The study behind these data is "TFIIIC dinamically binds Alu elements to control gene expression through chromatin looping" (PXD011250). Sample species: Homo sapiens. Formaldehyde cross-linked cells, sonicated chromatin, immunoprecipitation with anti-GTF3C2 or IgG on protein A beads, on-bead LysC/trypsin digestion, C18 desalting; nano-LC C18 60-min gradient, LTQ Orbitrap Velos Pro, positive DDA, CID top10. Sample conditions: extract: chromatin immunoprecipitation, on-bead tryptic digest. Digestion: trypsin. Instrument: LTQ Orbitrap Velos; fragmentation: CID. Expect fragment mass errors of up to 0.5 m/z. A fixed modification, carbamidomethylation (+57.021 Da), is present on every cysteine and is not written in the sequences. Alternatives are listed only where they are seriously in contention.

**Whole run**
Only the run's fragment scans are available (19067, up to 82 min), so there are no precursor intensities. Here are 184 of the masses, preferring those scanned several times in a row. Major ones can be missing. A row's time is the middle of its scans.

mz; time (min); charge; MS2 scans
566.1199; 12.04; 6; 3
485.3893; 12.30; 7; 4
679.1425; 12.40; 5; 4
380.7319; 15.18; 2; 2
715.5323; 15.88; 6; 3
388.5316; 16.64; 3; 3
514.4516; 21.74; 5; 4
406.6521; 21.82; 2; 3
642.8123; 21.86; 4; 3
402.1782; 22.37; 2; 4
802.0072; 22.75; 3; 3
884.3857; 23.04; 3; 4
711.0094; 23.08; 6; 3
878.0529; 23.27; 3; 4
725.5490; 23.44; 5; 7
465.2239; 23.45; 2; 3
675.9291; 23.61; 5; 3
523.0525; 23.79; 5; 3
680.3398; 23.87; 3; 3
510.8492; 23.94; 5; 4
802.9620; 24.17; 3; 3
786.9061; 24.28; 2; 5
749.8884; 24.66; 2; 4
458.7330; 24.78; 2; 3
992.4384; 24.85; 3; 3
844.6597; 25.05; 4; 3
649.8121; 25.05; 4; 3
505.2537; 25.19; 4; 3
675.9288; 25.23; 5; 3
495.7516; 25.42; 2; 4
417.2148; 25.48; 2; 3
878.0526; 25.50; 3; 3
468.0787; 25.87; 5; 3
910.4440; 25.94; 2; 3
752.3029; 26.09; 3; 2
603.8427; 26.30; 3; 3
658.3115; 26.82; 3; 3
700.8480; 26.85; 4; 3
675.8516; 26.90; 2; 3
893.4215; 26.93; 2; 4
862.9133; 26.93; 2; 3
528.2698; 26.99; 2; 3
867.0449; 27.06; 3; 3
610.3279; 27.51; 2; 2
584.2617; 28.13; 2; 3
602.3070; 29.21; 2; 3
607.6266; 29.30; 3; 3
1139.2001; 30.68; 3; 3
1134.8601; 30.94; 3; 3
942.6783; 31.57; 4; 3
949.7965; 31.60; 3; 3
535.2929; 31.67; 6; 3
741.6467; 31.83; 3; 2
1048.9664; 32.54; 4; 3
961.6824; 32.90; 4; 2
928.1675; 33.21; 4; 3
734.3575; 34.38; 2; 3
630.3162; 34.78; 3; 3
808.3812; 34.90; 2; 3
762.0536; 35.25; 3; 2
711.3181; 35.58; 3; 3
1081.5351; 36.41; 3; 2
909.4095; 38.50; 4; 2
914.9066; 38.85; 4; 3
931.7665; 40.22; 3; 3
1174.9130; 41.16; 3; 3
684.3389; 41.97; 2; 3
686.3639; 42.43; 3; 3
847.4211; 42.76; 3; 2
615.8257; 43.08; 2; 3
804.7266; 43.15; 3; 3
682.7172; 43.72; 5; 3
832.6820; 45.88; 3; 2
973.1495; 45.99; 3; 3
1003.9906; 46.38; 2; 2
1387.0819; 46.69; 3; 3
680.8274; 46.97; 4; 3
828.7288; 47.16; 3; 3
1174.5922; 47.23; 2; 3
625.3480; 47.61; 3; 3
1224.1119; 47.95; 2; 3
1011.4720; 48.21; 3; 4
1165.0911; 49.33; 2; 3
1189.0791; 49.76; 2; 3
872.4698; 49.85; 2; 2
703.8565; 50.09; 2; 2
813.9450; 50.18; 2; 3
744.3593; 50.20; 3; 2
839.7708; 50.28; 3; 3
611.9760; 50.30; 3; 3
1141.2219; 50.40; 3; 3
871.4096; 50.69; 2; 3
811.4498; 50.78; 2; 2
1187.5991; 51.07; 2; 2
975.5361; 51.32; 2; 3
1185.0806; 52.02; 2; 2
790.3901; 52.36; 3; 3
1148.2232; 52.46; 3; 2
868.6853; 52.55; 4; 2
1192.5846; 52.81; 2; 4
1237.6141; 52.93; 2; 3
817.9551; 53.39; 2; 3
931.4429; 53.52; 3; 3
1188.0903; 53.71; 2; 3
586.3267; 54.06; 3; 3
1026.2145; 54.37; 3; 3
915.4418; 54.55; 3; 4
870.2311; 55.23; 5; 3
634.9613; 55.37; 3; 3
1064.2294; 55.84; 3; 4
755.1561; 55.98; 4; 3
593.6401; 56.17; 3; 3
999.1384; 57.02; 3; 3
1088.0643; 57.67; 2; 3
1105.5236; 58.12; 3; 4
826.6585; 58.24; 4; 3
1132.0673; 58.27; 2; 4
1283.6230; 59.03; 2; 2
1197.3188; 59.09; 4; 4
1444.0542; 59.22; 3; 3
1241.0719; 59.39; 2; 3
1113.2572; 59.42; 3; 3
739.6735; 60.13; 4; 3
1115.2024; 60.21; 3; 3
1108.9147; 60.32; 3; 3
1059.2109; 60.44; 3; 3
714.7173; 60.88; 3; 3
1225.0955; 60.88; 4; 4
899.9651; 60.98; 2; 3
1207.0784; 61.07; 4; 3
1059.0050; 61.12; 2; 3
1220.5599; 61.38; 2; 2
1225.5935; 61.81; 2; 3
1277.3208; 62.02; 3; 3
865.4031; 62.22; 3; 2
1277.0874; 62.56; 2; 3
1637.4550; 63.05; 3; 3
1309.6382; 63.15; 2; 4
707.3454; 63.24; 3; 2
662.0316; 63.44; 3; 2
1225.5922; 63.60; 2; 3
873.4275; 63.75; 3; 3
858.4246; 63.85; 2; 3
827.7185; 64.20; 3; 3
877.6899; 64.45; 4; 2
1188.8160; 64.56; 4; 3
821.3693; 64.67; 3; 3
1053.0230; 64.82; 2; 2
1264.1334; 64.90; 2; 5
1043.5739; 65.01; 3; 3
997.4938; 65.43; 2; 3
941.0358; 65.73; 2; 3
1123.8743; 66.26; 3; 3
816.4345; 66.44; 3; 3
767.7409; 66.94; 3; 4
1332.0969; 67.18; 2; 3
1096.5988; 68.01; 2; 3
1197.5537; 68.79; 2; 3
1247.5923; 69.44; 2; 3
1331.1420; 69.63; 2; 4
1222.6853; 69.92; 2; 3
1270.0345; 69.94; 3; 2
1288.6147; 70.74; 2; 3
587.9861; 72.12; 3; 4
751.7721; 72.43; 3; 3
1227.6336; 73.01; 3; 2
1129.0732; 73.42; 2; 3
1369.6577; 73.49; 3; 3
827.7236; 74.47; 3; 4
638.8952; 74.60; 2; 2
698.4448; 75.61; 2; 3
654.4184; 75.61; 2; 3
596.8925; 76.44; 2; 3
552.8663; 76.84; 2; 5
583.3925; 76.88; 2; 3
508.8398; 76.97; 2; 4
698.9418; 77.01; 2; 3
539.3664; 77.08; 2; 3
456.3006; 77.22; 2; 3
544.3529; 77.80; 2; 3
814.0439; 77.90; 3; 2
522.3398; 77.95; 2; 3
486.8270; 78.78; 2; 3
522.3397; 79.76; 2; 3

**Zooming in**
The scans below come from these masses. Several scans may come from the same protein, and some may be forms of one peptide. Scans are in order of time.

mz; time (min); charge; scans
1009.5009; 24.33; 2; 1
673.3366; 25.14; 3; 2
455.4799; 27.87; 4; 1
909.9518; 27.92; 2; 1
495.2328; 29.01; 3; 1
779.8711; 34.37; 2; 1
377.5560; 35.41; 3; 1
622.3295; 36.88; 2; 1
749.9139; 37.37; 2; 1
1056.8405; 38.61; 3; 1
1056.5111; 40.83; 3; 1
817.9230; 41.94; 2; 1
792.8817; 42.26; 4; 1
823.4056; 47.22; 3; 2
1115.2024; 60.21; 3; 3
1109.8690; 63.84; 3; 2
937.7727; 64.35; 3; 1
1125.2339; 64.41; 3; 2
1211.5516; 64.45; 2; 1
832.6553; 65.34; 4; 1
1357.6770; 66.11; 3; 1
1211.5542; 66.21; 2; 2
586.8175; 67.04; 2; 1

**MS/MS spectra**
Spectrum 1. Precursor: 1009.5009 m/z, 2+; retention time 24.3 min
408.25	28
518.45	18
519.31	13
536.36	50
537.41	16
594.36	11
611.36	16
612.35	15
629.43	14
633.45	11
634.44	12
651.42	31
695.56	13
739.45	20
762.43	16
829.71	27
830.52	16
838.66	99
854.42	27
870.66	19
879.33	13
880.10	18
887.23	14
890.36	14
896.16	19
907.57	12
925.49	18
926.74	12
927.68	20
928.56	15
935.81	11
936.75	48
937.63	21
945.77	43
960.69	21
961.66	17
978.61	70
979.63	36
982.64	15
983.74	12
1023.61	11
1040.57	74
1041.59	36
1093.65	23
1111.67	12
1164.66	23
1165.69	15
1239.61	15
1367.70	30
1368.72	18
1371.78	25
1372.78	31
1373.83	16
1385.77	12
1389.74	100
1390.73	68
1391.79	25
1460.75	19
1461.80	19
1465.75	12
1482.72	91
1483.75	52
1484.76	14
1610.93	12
Fragment annotation:
- y3+, 408.25
- y4+, 536.36
- y5+, 651.42
- y7+, 907.57
- y8+, 978.61
- y10+, 1164.66
- y12+, 1389.74
- y12++, 695.56
- y13+, 1460.75
- y15++, 838.66
- y16++, 896.16
- b6+, 629.43
- b8+, 854.42
- b9+, 925.49
- b10+, 1040.57
- b11+, 1111.67
- b12+, 1239.61
- b13+, 1367.70
- b14+, 1482.72
- b15+, 1610.93
- b17++, 936.75
- y5-H2O+, 633.45
- y5-NH3+, 634.44
- y6-NH3+, 762.43
- y12-H2O+, 1371.78
- b6-H2O+, 611.36
- b10-NH3+, 1023.61
- b14-NH3+, 1465.75
- y9+ or b11-H2O+, 1093.65
- y4+ isotope, 537.41
- y8+ isotope, 979.63
- b10+ isotope, 1041.59
- y10+ isotope, 1165.69
- b13+ isotope, 1368.72
- y12+ isotope, 1390.73
- y13+ isotope, 1461.80
- b14+ isotope, 1483.75
Peptide call: LNDSQAPKADAQQN[Deamidated]KFNK, 0.98
Protein: Immunoglobulin G-binding protein A (spa, P38507, Staphylococcus aureus), a common contaminant

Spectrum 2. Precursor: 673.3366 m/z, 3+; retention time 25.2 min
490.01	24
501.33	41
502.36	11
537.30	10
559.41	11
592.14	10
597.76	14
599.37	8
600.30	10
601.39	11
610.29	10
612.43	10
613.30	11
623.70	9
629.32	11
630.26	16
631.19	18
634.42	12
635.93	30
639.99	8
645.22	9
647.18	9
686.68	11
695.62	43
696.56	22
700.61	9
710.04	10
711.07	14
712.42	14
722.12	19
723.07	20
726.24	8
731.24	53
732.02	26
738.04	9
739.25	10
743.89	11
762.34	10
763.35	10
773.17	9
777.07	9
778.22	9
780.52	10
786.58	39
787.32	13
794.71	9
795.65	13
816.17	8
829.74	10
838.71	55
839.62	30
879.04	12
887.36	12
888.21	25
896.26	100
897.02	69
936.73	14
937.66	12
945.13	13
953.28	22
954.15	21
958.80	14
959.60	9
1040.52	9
Same neutral mass as scan 1, at another charge. A modification may sit on another residue here, which would move the fragments between the two sites. Shared peaks include scan 1's b6+, b10+, b17++, y12++, y15++ and y16++.
Fragment annotation:
- y4+, 537.30
- y11++, 647.18
- y12++, 695.62
- y13++, 731.24
- y15++, 838.71
- y16++, 896.26
- y17++, 953.28
- b6+, 629.32
- b7+, 726.24
- b10+, 1040.52
- b16++, 879.04
- b17++, 936.73
Peptide call: LNDSQAPKADAQQNKFN[Deamidated]K, 0.85 or LNDSQAPKADAQQN[Deamidated]KFNK, 0.10
The peaks do not settle the modification site.
Protein: Immunoglobulin G-binding protein A (spa, P38507, Staphylococcus aureus), a common contaminant

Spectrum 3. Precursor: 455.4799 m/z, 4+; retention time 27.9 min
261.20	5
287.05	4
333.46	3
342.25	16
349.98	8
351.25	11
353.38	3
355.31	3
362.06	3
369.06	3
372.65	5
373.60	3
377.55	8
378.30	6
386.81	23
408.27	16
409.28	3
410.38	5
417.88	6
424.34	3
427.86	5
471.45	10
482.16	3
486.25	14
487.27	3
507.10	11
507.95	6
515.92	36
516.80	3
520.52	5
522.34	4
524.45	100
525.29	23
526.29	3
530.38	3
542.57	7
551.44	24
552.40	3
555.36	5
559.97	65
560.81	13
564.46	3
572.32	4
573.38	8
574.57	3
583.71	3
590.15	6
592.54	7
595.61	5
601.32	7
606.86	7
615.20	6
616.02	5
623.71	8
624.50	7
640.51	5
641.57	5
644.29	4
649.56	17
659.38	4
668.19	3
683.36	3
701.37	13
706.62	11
Fragment annotation:
- y2+, 261.20
- y3+, 408.27
- y4+, 522.34
- y9++, 524.45
- y9+++, 349.98
- y10++, 559.97
- y11++, 623.71
- b4+, 486.25
- b5+, 573.38
- b6+, 701.37
- b7++, 386.81
- b12++, 649.56
- b13++, 706.62
- b13+++, 471.45
- y3+ isotope, 409.28
- b4+ isotope, 487.27
- b5+ isotope, 574.57
Peptide call: KLN[Deamidated]ESQAPKADNNFNK, 0.90
Protein: Immunoglobulin G-binding protein A (spa, P38507, Staphylococcus aureus), a common contaminant

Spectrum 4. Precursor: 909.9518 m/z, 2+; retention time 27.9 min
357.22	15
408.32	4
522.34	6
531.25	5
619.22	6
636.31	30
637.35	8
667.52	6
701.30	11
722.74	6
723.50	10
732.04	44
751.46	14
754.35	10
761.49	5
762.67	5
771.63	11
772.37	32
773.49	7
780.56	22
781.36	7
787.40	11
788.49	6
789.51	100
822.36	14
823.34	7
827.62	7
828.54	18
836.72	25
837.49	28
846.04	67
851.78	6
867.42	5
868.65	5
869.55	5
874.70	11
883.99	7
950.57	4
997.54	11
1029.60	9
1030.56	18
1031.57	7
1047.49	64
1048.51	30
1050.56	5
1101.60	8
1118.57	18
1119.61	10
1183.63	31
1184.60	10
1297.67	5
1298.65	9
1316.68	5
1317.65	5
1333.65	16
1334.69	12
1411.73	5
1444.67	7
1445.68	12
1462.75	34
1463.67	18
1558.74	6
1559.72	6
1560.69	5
The same neutral mass as scan 3, in a different charge state and at about the same time. Shared peaks include scan 3's b6+, y3+ and y4+.
Fragment annotation:
- y3+, 408.32
- y4+, 522.34
- y5+, 636.31
- y6+, 751.46
- y7+, 822.36
- y8+, 950.57
- y9+, 1047.49
- y10+, 1118.57
- y12+, 1333.65
- y12++, 667.52
- y13+, 1462.75
- y13++, 732.04
- y14++, 789.51
- y15++, 846.04
- b3+, 357.22
- b6+, 701.30
- b7+, 772.37
- b8+, 869.55
- b9+, 997.54
- b11+, 1183.63
- b12+, 1297.67
- b13+, 1411.73
- b14+, 1558.74
- y5-NH3+, 619.22
- y9-H2O+, 1029.60
- y9-NH3+, 1030.56
- y10-NH3+, 1101.60
- y12-NH3+, 1316.68
- y13-H2O+, 1444.67
- y13-NH3+, 1445.68
- b7-H2O+, 754.35
- b10-H2O+, 1050.56
- y5+ isotope, 637.35
- b7+ isotope, 773.49
- y7+ isotope, 823.34
- y9-NH3+ isotope, 1031.57
- y9+ isotope, 1048.51
- y10+ isotope, 1119.61
- b11+ isotope, 1184.60
- y12-NH3+ isotope, 1317.65
- y12+ isotope, 1334.69
- y13+ isotope, 1463.67
Peptide call: KLN[Deamidated]ESQAPKADNNFNK, 0.98
Protein: Immunoglobulin G-binding protein A (spa, P38507, Staphylococcus aureus), a common contaminant

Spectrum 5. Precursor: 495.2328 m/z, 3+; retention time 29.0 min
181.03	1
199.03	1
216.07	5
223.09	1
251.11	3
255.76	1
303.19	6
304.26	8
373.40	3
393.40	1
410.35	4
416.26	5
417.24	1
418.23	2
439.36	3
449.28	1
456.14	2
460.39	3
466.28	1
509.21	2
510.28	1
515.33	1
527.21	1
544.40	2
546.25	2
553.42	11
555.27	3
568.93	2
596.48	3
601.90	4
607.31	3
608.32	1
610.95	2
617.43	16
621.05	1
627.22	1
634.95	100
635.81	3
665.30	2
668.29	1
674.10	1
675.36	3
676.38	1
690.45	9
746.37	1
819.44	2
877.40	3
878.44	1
Fragment annotation:
- y2+, 303.19
- y5+, 675.36
- y6+, 746.37
- y7+, 877.40
- y7++, 439.36
- y9++, 553.42
- y10++, 634.95
- b2+, 216.07
- b5+, 607.31
- b5+ isotope, 608.32
- y5+ isotope, 676.38
- y7+ isotope, 878.44
Peptide call: SQYEVMAEQN[Deamidated]RK, 0.75 or SQYEVMAEQ[Deamidated]NRK, 0.15
The peaks do not settle the modification site.
Protein: Keratin, type I cytoskeletal 19 (KRT19, P08727) (or a close relative)

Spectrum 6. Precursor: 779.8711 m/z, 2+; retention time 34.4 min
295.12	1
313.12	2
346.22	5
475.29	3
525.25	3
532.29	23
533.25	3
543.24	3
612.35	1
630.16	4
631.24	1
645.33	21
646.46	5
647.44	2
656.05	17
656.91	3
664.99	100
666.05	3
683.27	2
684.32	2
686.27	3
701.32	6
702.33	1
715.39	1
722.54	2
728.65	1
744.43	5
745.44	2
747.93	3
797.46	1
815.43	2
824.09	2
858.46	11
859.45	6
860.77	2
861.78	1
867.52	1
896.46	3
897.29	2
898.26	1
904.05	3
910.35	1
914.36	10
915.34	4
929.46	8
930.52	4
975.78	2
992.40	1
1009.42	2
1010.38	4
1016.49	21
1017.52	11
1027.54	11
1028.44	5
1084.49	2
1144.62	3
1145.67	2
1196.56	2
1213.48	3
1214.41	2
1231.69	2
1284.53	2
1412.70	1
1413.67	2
Fragment annotation:
- y3+, 346.22
- y4+, 475.29
- y5+, 532.29
- y6+, 645.33
- y7+, 744.43
- y8+, 858.46
- y9+, 929.46
- y10+, 1016.49
- y11+, 1144.62
- y12+, 1231.69
- y13++, 664.99
- y14++, 722.54
- b5+, 543.24
- b6+, 630.16
- b7+, 701.32
- b9+, 914.36
- b10+, 1027.54
- b11+, 1084.49
- b12+, 1213.48
- b13+, 1284.53
- y13-H2O++, 656.05
- b5-H2O+, 525.25
- b7-H2O+, 683.27
- b9-H2O+, 896.46
- b10-H2O+, 1009.42
- b10-NH3+, 1010.38
- y5+ isotope, 533.25
- b6+ isotope, 631.24
- y6+ isotope, 646.46
- b7+ isotope, 702.33
- y7+ isotope, 745.44
- y8+ isotope, 859.45
- b9+ isotope, 915.34
- y9+ isotope, 930.52
- y10+ isotope, 1017.52
- b10+ isotope, 1028.44
- y11+ isotope, 1145.67
- b12+ isotope, 1214.41
Peptide call: DDPSQSANVLGEAQK, 0.99
Protein: Immunoglobulin G-binding protein A (spa, P38507, Staphylococcus aureus), a common contaminant

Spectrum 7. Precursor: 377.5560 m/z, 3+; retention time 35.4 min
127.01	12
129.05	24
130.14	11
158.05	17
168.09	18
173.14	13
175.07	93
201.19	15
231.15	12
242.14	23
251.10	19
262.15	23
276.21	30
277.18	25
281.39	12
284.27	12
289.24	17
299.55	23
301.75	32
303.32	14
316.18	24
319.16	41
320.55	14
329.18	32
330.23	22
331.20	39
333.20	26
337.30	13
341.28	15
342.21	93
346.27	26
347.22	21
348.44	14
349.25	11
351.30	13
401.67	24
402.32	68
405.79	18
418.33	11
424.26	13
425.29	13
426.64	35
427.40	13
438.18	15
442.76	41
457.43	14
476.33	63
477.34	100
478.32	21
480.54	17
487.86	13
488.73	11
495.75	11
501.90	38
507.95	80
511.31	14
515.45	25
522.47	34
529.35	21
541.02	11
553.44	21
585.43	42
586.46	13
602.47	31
Fragment annotation:
- y1+, 175.07
- y5+, 602.47
- y5++, 301.75
- y7++, 401.67
- y9++, 501.90
- b2+, 242.14
- b3+, 329.18
- b5+, 529.35
Peptide call: KLSSIGIQER, 0.60 or ERSGVSLAALK, 0.15
More than one peptide fits the precursor and some of the fragments.
Protein: Isoform 2 of Disks large-associated protein 4 (DLGAP4, Q9Y2H0-1), if the peptide is right

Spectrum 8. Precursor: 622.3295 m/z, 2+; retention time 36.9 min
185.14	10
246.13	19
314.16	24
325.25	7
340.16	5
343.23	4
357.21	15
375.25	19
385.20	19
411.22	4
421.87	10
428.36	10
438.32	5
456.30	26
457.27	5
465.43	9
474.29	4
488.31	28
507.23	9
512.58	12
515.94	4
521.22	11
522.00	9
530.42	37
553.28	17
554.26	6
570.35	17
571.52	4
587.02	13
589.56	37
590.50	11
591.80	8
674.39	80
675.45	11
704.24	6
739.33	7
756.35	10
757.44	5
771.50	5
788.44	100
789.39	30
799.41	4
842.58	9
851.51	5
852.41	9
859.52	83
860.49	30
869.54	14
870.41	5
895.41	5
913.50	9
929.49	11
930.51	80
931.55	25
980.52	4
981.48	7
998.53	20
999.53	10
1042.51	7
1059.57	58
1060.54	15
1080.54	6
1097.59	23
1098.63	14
Fragment annotation:
- y2+, 246.13
- y3+, 375.25
- y4+, 488.31
- y6+, 674.39
- y7+, 788.44
- y8+, 859.52
- y9+, 930.51
- y10+, 1059.57
- y10++, 530.42
- y11++, 587.02
- b2+, 185.14
- b3+, 314.16
- b4+, 385.20
- b5+, 456.30
- b6+, 570.35
- b8+, 756.35
- b9+, 869.54
- b10+, 998.53
- b11+, 1097.59
- y7-NH3+, 771.50
- y9-NH3+, 913.50
- y10-NH3+, 1042.51
- b5-H2O+, 438.32
- b6-NH3+, 553.28
- b8-NH3+, 739.33
- b9-H2O+, 851.51
- b9-NH3+, 852.41
- b10-H2O+, 980.52
- b10-NH3+, 981.48
- b11-NH3+, 1080.54
- a5+, 428.36
- a4+ or y3-H2O+, 357.21
- b5+ isotope, 457.27
- b6-NH3+ isotope, 554.26
- b6+ isotope, 571.52
- y6+ isotope, 675.45
- b8+ isotope, 757.44
- y7+ isotope, 789.39
- y8+ isotope, 860.49
- b9+ isotope, 870.41
- y9+ isotope, 931.55
- b10+ isotope, 999.53
- y10+ isotope, 1060.54
- b11+ isotope, 1098.63
Peptide call: ALEAANGELEVK, 0.99
Protein: Keratin, type I cytoskeletal 19 (KRT19, P08727) (or a close relative)

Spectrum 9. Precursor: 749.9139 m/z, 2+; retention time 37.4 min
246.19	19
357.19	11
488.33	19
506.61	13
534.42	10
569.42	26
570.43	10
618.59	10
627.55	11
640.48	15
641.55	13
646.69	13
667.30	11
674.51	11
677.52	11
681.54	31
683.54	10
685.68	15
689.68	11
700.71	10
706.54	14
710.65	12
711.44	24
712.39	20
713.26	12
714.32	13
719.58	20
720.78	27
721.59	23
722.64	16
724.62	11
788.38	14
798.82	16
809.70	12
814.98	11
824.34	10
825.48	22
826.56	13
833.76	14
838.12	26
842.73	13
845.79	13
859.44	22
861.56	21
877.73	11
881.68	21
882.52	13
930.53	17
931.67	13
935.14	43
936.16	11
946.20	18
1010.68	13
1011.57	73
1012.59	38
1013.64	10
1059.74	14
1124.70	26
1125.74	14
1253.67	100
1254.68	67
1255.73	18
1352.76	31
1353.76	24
Compared with scan 8, this peptide measures about 255.17 Da heavier. Recurring here: scan 8's y2+, y4+, y6+, y7+, y8+ and y9+. Shifted by that mass: that scan's b3+ to 569.42 (b5+ here), b4+ to 640.48 (b6+ here), b5+ to 711.44 (b7+ here), b6+ to 825.48 (b8+ here), b8+ to 1011.57 (b10+ here).
Fragment annotation:
- y2+, 246.19
- y4+, 488.33
- y6+, 674.51
- y7+, 788.38
- y8+, 859.44
- y9+, 930.53
- b5+, 569.42
- b6+, 640.48
- b7+, 711.44
- b8+, 825.48
- b10+, 1011.57
- b11+, 1124.70
- b12+, 1253.67
- b12++, 627.55
- b13+, 1352.76
- y3-H2O+, 357.19
- b5+ isotope, 570.43
- b8+ isotope, 826.56
- b10+ isotope, 1012.59
- b11+ isotope, 1125.74
- b12+ isotope, 1254.68
- b13+ isotope, 1353.76
Peptide call: VRALEAANGELEVK, 0.99
Protein: Keratin, type I cytoskeletal 19 (KRT19, P08727) (or a close relative)

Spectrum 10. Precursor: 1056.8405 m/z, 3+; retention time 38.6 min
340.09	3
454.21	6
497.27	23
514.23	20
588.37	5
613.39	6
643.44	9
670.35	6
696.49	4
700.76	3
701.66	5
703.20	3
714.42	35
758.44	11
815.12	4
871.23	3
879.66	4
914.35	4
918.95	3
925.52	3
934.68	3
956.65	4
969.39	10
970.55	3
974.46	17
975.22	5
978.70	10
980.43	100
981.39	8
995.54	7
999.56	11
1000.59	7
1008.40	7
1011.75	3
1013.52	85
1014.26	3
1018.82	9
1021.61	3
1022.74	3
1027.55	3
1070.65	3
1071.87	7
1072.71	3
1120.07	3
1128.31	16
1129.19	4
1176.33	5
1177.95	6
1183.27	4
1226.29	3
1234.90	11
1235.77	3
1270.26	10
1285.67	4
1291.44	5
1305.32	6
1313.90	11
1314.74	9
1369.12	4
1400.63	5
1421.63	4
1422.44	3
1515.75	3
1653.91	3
Fragment annotation:
- y5+, 588.37
- y6+, 703.20
- y9+, 999.56
- y10+, 1070.65
- y12+, 1285.67
- y12++, 643.44
- y13+, 1400.63
- y14+, 1515.75
- y14++, 758.44
- y18++, 978.70
- y20++, 1071.87
- y21++, 1128.31
- y23++, 1234.90
- y24++, 1270.26
- y25++, 1313.90
- y28+++, 980.43
- y29+++, 1018.82
- b9+, 914.35
- b10+, 1027.55
- b10++, 514.23
- b16+, 1653.91
- y18-H2O++, 969.39
- y9+ isotope, 1000.59
Peptide call: DDPSQSANVLGEAQKLN[Deamidated]DSQAPKADAQQNK, 0.98
Protein: Immunoglobulin G-binding protein A (spa, P38507, Staphylococcus aureus), a common contaminant

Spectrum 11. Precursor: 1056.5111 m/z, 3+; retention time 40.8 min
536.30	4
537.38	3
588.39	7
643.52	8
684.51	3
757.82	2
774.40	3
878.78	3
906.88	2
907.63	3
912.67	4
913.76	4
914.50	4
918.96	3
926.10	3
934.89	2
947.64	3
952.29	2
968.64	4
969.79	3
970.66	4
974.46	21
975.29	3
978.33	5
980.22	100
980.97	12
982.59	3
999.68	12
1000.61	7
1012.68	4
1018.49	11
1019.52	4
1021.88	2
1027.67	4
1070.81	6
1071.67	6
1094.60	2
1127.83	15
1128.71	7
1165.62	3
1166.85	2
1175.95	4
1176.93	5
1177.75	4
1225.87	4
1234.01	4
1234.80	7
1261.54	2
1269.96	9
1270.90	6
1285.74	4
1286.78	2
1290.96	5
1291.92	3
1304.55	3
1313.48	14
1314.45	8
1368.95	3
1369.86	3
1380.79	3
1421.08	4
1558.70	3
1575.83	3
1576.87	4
Relative to scan 10, this peptide measures about 0.99 Da lighter. Recurring here: scan 10's y10+, y12+, y18++, y21++, y24++, y25++, y28+++ and y29+++.
Fragment annotation:
- y5+, 588.39
- y7+, 774.40
- y9+, 999.68
- y10+, 1070.81
- y12+, 1285.74
- y18++, 978.33
- y21++, 1127.83
- y24++, 1269.96
- y25++, 1313.48
- y28+++, 980.22
- y29+++, 1018.49
- b9+, 914.50
- b10+, 1027.67
- b25++, 1290.96
- y9+ isotope, 1000.61
- y12+ isotope, 1286.78
Peptide call: DDPSQSANVLGEAQKLNDSQAPKADAQQNK, 0.99
Protein: Immunoglobulin G-binding protein A (spa, P38507, Staphylococcus aureus), a common contaminant

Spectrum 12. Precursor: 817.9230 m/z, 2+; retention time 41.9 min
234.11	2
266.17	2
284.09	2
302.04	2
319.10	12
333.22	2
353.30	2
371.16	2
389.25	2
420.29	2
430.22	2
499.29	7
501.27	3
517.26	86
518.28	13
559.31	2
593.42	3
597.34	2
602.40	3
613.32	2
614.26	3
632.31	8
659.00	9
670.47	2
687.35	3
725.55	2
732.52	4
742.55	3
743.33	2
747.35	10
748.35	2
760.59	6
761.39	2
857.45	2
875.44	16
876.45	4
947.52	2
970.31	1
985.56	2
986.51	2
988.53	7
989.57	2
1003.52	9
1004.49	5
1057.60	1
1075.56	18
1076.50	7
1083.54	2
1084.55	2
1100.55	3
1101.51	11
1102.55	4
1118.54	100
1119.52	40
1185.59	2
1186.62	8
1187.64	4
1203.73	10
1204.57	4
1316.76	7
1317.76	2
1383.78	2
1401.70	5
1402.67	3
Fragment annotation:
- y2+, 234.11
- y3+, 333.22
- y4+, 420.29
- y5+, 517.26
- y6+, 632.31
- y7+, 747.35
- y8+, 875.44
- y9+, 988.53
- y10+, 1075.56
- y11+, 1203.73
- y11++, 602.40
- y12+, 1316.76
- y12++, 659.00
- b3+, 319.10
- b9+, 1003.52
- b10+, 1118.54
- b13+, 1401.70
- y5-H2O+, 499.29
- y6-H2O+, 614.26
- y8-H2O+, 857.45
- y10-H2O+, 1057.60
- y11-H2O+, 1185.59
- y11-NH3+, 1186.62
- y11-H2O++, 593.42
- b9-H2O+, 985.56
- b10-H2O+, 1100.55
- b10-NH3+, 1101.51
- y5+ isotope, 518.28
- y7+ isotope, 748.35
- y8+ isotope, 876.45
- y9+ isotope, 989.57
- b9+ isotope, 1004.49
- y10+ isotope, 1076.50
- b10-NH3+ isotope, 1102.55
- b10+ isotope, 1119.52
- y11+ isotope, 1204.57
- y12+ isotope, 1317.76
- b13+ isotope, 1402.67
Peptide call: NGFIQSLKDDPSVSK, 0.99
Protein: Immunoglobulin G-binding protein A (spa, P38507, Staphylococcus aureus), a common contaminant

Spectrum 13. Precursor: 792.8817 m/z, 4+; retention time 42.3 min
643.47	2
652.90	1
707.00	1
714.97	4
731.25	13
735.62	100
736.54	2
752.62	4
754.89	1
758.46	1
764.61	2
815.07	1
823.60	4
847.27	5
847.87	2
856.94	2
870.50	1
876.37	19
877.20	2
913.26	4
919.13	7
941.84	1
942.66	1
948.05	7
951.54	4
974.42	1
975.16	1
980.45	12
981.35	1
Fragment annotation:
- y21+++, 752.62
- y23+++, 823.60
- y24+++, 847.27
- y25+++, 876.37
- y27+++, 948.05
- y28+++, 980.45
Peptide call: DDPSQSANVLGEAQKLNDSQAPKADAQQN[Deamidated]K, 0.25 or DDPSQSANVLGEAQKLN[Deamidated]DSQAPKADAQQNK, 0.20 or DDPSQSAN[Deamidated]VLGEAQKLNDSQAPKADAQQNK, 0.10 or DDPSQSANVLGEAQKLNDSQ[Deamidated]APKADAQQNK, 0.10
The peaks do not settle the modification site.
Protein: Immunoglobulin G-binding protein A (spa, P38507, Staphylococcus aureus), a common contaminant, if the peptide is right

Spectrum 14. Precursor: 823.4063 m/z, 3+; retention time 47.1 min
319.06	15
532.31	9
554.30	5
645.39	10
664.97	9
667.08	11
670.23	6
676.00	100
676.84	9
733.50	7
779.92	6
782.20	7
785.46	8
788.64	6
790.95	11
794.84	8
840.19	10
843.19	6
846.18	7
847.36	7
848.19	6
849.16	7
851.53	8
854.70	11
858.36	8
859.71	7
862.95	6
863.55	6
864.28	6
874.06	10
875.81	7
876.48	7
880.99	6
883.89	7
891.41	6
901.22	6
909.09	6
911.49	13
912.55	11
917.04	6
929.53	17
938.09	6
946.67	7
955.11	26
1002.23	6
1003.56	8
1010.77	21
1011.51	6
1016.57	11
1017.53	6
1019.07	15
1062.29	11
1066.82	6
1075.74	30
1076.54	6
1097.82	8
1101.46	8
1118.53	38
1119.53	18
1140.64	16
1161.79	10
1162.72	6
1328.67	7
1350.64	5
Fragment annotation: no assignments
Peptide call: unassigned

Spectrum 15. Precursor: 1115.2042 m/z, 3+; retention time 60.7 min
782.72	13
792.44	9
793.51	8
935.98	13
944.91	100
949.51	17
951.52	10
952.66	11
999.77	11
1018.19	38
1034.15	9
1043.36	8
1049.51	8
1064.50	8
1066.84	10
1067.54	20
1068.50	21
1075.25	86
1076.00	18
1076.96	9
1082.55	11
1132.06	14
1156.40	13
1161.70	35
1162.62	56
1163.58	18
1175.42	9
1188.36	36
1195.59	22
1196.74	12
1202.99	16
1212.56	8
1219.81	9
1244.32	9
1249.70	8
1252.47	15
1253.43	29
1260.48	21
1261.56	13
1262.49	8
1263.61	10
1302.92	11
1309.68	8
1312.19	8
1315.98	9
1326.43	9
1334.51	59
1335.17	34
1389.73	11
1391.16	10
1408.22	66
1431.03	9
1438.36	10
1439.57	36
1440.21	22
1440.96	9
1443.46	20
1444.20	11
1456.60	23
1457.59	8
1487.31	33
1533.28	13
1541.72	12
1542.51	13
Fragment annotation:
- y7+, 792.44
- y16++, 944.91
- y17++, 1018.19
- y18++, 1075.25
- y20++, 1188.36
- y22++, 1334.51
- y24++, 1443.46
- b9+, 1082.55
- b10+, 1195.59
- b11+, 1309.68
- b12+, 1456.60
- b9-H2O+, 1064.50
- b12-NH3+, 1439.57
- y19++ or b19-H2O++, 1132.06
- b10+ isotope, 1196.74
- b12+ isotope, 1457.59
Peptide call: DQQSAFYEILNM[Oxidation]PNLNEEQRN[Deamidated]GFIQSLK, 0.70 or DQQSAFYEILNM[Oxidation]PNLN[Deamidated]EEQRNGFIQSLK, 0.10
The peaks do not settle the modification site.
Protein: Immunoglobulin G-binding protein A (spa, P38507, Staphylococcus aureus), a common contaminant, if the peptide is right

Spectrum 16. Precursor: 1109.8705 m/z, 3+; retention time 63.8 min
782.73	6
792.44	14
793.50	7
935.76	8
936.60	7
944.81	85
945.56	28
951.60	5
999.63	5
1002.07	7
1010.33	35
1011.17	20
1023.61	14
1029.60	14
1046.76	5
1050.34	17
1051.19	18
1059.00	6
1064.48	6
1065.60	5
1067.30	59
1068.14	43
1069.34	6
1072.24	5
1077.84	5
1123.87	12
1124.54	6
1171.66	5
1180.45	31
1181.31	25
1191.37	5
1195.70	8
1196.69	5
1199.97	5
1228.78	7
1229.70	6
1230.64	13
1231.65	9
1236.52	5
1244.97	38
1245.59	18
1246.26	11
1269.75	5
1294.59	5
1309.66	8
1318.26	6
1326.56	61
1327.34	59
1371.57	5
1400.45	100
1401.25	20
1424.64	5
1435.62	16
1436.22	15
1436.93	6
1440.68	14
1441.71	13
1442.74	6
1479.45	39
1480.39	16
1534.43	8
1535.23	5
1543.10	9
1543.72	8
Fragment annotation:
- y7+, 792.44
- y16++, 944.81
- y17++, 1010.33
- y18++, 1067.30
- y20++, 1180.45
- y21++, 1244.97
- y22++, 1326.56
- y24++, 1435.62
- y26++, 1543.10
- b10+, 1195.70
- b11+, 1309.66
- b12+, 1440.68
- b9-H2O+, 1064.48
- y19++ or b19-H2O++, 1123.87
- y7+ isotope, 793.50
- b10+ isotope, 1196.69
- b12+ isotope, 1441.71
Peptide call: DQQSAFYEILNMPNLNEEQRN[Deamidated]GFIQSLK, 0.65 or DQQSAFYEILNMPNLN[Deamidated]EEQRNGFIQSLK, 0.05
The peaks do not settle the modification site.
Protein: Immunoglobulin G-binding protein A (spa, P38507, Staphylococcus aureus), a common contaminant, if the peptide is right

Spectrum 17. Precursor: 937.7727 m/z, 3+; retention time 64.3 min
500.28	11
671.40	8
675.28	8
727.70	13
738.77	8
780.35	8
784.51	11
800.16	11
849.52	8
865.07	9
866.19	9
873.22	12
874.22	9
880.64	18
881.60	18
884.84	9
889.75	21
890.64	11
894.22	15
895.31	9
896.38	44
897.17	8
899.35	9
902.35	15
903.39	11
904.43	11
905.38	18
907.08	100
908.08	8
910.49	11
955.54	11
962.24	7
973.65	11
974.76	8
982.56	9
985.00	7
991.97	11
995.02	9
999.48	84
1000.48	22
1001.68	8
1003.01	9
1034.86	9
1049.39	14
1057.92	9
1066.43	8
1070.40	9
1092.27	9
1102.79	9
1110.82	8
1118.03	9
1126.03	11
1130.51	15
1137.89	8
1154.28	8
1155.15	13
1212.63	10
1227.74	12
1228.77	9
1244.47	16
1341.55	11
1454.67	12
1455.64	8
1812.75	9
Fragment annotation:
- y5+, 675.28
- y8+, 999.48
- y8++, 500.28
- y9+, 1130.51
- y10+, 1244.47
- y17++, 1034.86
- y19++, 1154.28
- b9+, 1049.39
- b10+, 1212.63
- b11+, 1341.55
- b11++, 671.40
- b12+, 1454.67
- b12++, 727.70
- b13++, 784.51
- b15+, 1812.75
- b15++, 907.08
- b19++, 1126.03
- y7+ or b8+, 902.35
- y15++ or b16++, 955.54
- y8+ isotope, 1000.48
- b12+ isotope, 1455.64
Peptide call: FNKDQQ[Ammonia-loss]SAFYEILNMPNLNEEQR, 0.25 or FNKDQ[Ammonia-loss]QSAFYEILNMPNLNEEQR, 0.25 or FN[Ammonia-loss]KDQQSAFYEILNMPNLNEEQR, 0.15
The peaks do not settle the modification site.
Protein: Immunoglobulin G-binding protein A (spa, P38507, Staphylococcus aureus), a common contaminant, if the peptide is right

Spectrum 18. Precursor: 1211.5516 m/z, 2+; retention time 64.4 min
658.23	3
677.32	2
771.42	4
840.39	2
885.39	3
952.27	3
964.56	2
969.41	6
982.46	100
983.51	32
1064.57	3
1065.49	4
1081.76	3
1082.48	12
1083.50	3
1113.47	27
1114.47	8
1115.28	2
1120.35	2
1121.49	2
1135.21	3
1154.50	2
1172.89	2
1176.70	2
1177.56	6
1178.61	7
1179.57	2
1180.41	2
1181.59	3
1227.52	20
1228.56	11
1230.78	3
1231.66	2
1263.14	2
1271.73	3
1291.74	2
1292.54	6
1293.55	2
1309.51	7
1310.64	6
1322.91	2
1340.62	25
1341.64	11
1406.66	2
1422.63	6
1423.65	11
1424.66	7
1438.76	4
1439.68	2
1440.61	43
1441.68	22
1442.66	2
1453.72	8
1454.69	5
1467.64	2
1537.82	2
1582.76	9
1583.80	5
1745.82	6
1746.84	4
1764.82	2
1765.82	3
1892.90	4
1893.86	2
Fragment annotation:
- y5+, 658.23
- y6+, 771.42
- y7+, 885.39
- y8+, 982.46
- y9+, 1113.47
- y10+, 1227.52
- y11+, 1340.62
- y12+, 1453.72
- y13+, 1582.76
- y14+, 1745.82
- y15+, 1892.90
- b6+, 677.32
- b7+, 840.39
- b8+, 969.41
- b9+, 1082.48
- b11+, 1309.51
- b12+, 1440.61
- b15+, 1764.82
- b8-NH3+, 952.27
- b9-H2O+, 1064.57
- b9-NH3+, 1065.49
- b10-H2O+, 1177.56
- b10-NH3+, 1178.61
- b11-H2O+, 1291.74
- b11-NH3+, 1292.54
- b12-H2O+, 1422.63
- b12-NH3+, 1423.65
- y8+ isotope, 983.51
- b9+ isotope, 1083.50
- y9+ isotope, 1114.47
- b10-NH3+ isotope, 1179.57
- y10+ isotope, 1228.56
- b11-NH3+ isotope, 1293.55
- b11+ isotope, 1310.64
- y11+ isotope, 1341.64
- b12-NH3+ isotope, 1424.66
- b12+ isotope, 1441.68
- y12+ isotope, 1454.69
- y13+ isotope, 1583.80
- y15+ isotope, 1893.86
Peptide call: DQQSAFYEILNMPNLN[Ammonia-loss]EEQR, 0.35 or DQQSAFYEILNMPNLNEEQ[Ammonia-loss]R, 0.35
The peaks do not settle the modification site.
Protein: Immunoglobulin G-binding protein A (spa, P38507, Staphylococcus aureus), a common contaminant, if the peptide is right

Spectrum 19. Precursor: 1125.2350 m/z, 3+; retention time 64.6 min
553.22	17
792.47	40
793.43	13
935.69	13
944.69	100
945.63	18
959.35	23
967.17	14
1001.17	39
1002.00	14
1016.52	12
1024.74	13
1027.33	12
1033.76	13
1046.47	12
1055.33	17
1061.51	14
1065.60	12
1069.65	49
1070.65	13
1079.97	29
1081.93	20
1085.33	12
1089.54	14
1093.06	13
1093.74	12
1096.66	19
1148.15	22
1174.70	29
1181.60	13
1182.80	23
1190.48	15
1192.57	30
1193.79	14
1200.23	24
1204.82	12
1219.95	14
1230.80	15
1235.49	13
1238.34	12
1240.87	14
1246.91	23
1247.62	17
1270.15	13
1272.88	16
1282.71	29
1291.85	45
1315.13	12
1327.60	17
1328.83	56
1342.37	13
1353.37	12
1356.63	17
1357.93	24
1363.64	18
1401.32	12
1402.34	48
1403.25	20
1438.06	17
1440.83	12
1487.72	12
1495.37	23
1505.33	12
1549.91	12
Fragment annotation:
- y7+, 792.47
- y16++, 944.69
- y17++, 1001.17
- y18++, 1069.65
- y20++, 1182.80
- y21++, 1247.62
- y22++, 1328.83
- y23++, 1402.34
- y24++, 1438.06
- b21++, 1291.85
- b5-H2O+, 553.22
- b11-NH3+, 1356.63
- b25-H2O++, 1505.33
- y7+ isotope, 793.43
Peptide call: EQQNAFYEILHLPNLNEEQRN[Deamidated]GFIQSLK, 0.80
Protein: Immunoglobulin G-binding protein A (spa, P38507, Staphylococcus aureus), a common contaminant, if the peptide is right

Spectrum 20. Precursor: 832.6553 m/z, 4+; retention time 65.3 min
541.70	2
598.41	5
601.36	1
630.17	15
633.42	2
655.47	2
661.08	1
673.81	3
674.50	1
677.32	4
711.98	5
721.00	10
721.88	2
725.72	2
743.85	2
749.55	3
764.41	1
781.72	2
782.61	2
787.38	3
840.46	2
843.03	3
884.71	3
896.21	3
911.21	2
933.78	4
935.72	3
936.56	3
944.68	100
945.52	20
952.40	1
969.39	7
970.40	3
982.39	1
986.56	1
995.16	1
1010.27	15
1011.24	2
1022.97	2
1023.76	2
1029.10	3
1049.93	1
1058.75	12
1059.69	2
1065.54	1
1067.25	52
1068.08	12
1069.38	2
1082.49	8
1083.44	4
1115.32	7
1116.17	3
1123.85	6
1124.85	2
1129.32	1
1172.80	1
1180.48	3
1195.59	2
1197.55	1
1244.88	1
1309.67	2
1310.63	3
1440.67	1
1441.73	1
Fragment annotation:
- y15++, 896.21
- y16++, 944.68
- y16+++, 630.17
- y17++, 1010.27
- y17+++, 673.81
- y18++, 1067.25
- y19+++, 749.55
- b6+, 677.32
- b7+, 840.46
- b8+, 969.39
- b9+, 1082.49
- b11+, 1309.67
- b12++, 721.00
- b8+ isotope, 970.40
- b9+ isotope, 1083.44
Peptide call: DQQSAFYEILNMPNLNEEQRN[Deamidated]GFIQSLK, 0.65 or DQQSAFYEILNMPN[Deamidated]LNEEQRNGFIQSLK, 0.10 or DQQSAFYEILNMPNLN[Deamidated]EEQRNGFIQSLK, 0.05
The peaks do not settle the modification site.
Protein: Immunoglobulin G-binding protein A (spa, P38507, Staphylococcus aureus), a common contaminant, if the peptide is right

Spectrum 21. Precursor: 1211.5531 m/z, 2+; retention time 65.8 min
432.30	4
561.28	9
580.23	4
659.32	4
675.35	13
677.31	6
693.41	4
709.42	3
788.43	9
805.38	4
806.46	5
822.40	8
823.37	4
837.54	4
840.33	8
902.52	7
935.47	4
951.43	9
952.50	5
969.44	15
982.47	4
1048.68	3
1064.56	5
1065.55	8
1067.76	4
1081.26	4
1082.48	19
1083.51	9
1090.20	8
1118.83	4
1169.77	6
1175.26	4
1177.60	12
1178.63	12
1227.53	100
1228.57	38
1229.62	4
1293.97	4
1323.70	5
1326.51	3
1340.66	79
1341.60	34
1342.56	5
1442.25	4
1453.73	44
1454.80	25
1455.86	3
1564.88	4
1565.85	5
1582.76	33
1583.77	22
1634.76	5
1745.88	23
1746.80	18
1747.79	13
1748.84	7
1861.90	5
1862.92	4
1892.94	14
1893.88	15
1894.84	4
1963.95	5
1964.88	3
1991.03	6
Fragment annotation:
- y3+, 432.30
- y4+, 561.28
- y5+, 675.35
- y6+, 788.43
- y7+, 902.52
- y10+, 1227.53
- y11+, 1340.66
- y12+, 1453.73
- y13+, 1582.76
- y14+, 1745.88
- y15+, 1892.94
- y16+, 1963.95
- y18++, 1090.20
- b6+, 677.31
- b7+, 840.33
- b8+, 969.44
- b9+, 1082.48
- b14+, 1634.76
- b16+, 1861.90
- b17+, 1991.03
- y11-NH3+, 1323.70
- y13-H2O+, 1564.88
- y13-NH3+, 1565.85
- b6-H2O+, 659.32
- b7-H2O+, 822.40
- b8-H2O+, 951.43
- b9-H2O+, 1064.56
- b9-NH3+, 1065.55
- b10-H2O+, 1177.60
- b9+ isotope, 1083.51
- y10+ isotope, 1228.57
- y11+ isotope, 1341.60
- y12+ isotope, 1454.80
- y13+ isotope, 1583.77
- y14+ isotope, 1746.80
- b16+ isotope, 1862.92
- y15+ isotope, 1893.88
- y16+ isotope, 1964.88
Peptide call: DQQSAFYEILN[Ammonia-loss]MPNLNEEQR, 0.55 or DQQSAFYEILNMPN[Ammonia-loss]LNEEQR, 0.10
The peaks do not settle the modification site.
Protein: Immunoglobulin G-binding protein A (spa, P38507, Staphylococcus aureus), a common contaminant, if the peptide is right

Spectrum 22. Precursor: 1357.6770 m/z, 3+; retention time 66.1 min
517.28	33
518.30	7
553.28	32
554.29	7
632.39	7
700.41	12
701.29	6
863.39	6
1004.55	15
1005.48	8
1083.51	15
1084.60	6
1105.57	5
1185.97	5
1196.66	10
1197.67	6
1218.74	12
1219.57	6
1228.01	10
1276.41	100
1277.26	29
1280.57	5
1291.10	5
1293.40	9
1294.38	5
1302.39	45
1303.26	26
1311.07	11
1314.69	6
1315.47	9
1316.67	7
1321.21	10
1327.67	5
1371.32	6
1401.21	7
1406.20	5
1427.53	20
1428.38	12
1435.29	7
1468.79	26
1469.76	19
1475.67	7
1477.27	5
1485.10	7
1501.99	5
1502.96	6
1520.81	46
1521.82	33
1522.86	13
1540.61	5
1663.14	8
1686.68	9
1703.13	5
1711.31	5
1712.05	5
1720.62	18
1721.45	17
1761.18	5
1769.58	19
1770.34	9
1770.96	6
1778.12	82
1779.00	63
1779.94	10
Fragment annotation:
- y5+, 517.28
- y6+, 632.39
- y14+, 1520.81
- y23++, 1293.40
- b20++, 1228.01
- b21++, 1276.41
- b28++, 1663.14
- b29++, 1720.62
- b30++, 1778.12
- b5-H2O+, 553.28
- b6-H2O+, 700.41
- b7-H2O+, 863.39
- b9-H2O+, 1105.57
- b12-H2O+, 1468.79
- b29-H2O++, 1711.31
- b20-H2O++ or b10-H2O+, 1218.74
- y5+ isotope, 518.30
- b12-H2O+ isotope, 1469.76
- y14+ isotope, 1521.82
Peptide call: EQQNAFYEILHLPNLTEEQRN[Ammonia-loss]GFIQSLKDDPSVSK, 0.15 or EQQNAFYEILHLPN[Ammonia-loss]LTEEQRNGFIQSLKDDPSVSK, 0.10 or EQQNAFYEILHLPNLTEEQ[Ammonia-loss]RNGFIQSLKDDPSVSK, 0.10
The peaks do not settle the modification site.
Protein: Immunoglobulin G-binding protein A (spa, P38507, Staphylococcus aureus), a common contaminant, if the peptide is right

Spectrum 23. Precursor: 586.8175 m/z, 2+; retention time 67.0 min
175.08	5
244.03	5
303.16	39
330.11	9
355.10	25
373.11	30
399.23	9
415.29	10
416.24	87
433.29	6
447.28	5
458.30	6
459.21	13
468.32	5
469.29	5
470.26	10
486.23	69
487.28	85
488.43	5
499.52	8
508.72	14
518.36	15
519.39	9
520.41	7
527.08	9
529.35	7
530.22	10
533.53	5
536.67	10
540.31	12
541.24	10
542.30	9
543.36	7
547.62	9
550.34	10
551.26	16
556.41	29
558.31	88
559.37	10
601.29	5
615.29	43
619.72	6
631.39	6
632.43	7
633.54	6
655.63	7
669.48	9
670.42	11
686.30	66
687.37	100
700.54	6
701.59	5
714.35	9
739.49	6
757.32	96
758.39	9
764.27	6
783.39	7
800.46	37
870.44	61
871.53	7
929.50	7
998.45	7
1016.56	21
Fragment annotation:
- y1+, 175.08
- y3+, 373.11
- y4+, 487.28
- y5+, 615.29
- y6+, 714.35
- b4+, 459.21
- b5+, 558.31
- b6+, 686.30
- b7+, 800.46
- b9+, 998.45
- y4-NH3+, 470.26
- y7-H2O++, 399.23
- b5-H2O+, 540.31
- b7-NH3+, 783.39
- a3+, 330.11
- y4+ isotope, 488.43
- b5+ isotope, 559.37
Peptide call: ELDTVKNPTR, 0.90 or AEREAEALKR, 0.05
More than one peptide fits the precursor and some of the fragments.
Protein: Proton channel OTOP3 (OTOP3, Q7RTS5)

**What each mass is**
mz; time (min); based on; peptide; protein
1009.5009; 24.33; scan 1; LNDSQAPKADAQQN[Deamidated]KFNK; spa of Staphylococcus aureus, a contaminant
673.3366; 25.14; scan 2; LNDSQAPKADAQQNKFN[Deamidated]K (site uncertain); spa of Staphylococcus aureus, a contaminant
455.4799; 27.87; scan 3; KLN[Deamidated]ESQAPKADNNFNK; spa of Staphylococcus aureus, a contaminant
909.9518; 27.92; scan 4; KLN[Deamidated]ESQAPKADNNFNK; spa of Staphylococcus aureus, a contaminant
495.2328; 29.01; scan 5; SQYEVMAEQN[Deamidated]RK (site uncertain); KRT19 (or a close relative)
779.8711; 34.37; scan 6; DDPSQSANVLGEAQK; spa of Staphylococcus aureus, a contaminant
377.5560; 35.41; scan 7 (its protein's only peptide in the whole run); KLSSIGIQER (uncertain); DLGAP4, if the peptide is right (rests on one peptide)
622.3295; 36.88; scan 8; ALEAANGELEVK; KRT19 (or a close relative)
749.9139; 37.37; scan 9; VRALEAANGELEVK; KRT19 (or a close relative)
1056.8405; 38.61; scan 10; DDPSQSANVLGEAQKLN[Deamidated]DSQAPKADAQQNK; spa of Staphylococcus aureus, a contaminant
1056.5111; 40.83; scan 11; DDPSQSANVLGEAQKLNDSQAPKADAQQNK; spa of Staphylococcus aureus, a contaminant
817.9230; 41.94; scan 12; NGFIQSLKDDPSVSK; spa of Staphylococcus aureus, a contaminant
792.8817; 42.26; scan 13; DDPSQSANVLGEAQKLNDSQAPKADAQQN[Deamidated]K (only a guess); spa of Staphylococcus aureus, a contaminant, if the peptide is right
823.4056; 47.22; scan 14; unknown; -
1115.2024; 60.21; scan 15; DQQSAFYEILNM[Oxidation]PNLNEEQRN[Deamidated]GFIQSLK (uncertain); spa of Staphylococcus aureus, a contaminant, if the peptide is right
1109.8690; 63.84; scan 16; DQQSAFYEILNMPNLNEEQRN[Deamidated]GFIQSLK (uncertain); spa of Staphylococcus aureus, a contaminant, if the peptide is right
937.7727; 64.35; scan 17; FNKDQQ[Ammonia-loss]SAFYEILNMPNLNEEQR (only a guess); spa of Staphylococcus aureus, a contaminant, if the peptide is right
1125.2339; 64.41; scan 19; EQQNAFYEILHLPNLNEEQRN[Deamidated]GFIQSLK (uncertain); spa of Staphylococcus aureus, a contaminant, if the peptide is right
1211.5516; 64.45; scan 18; DQQSAFYEILNMPNLN[Ammonia-loss]EEQR (only a guess); spa of Staphylococcus aureus, a contaminant, if the peptide is right
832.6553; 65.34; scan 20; DQQSAFYEILNMPNLNEEQRN[Deamidated]GFIQSLK (uncertain); spa of Staphylococcus aureus, a contaminant, if the peptide is right
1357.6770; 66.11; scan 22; EQQNAFYEILHLPNLTEEQRN[Ammonia-loss]GFIQSLKDDPSVSK (only a guess); spa of Staphylococcus aureus, a contaminant, if the peptide is right
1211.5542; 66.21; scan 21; DQQSAFYEILN[Ammonia-loss]MPNLNEEQR (uncertain); spa of Staphylococcus aureus, a contaminant, if the peptide is right
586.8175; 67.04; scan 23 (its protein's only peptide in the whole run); ELDTVKNPTR; OTOP3 (rests on one peptide)

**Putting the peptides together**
- Scans 1, 2, 3, 4, 6, 10, 11 and 12: 5 peptides of Immunoglobulin G-binding protein A (spa, P38507, Staphylococcus aureus), a common contaminant. These scans cover residues 70-102, 145-160 and 297-311 of its 508 residues. Scans 13, 15, 16, 17, 18, 19, 20, 21 and 22 may belong here too.
- Scans 5, 8 and 9: 3 peptides of Keratin, type I cytoskeletal 19 (KRT19, P08727). These scans cover residues 98-111 and 254-265 of its 400 residues.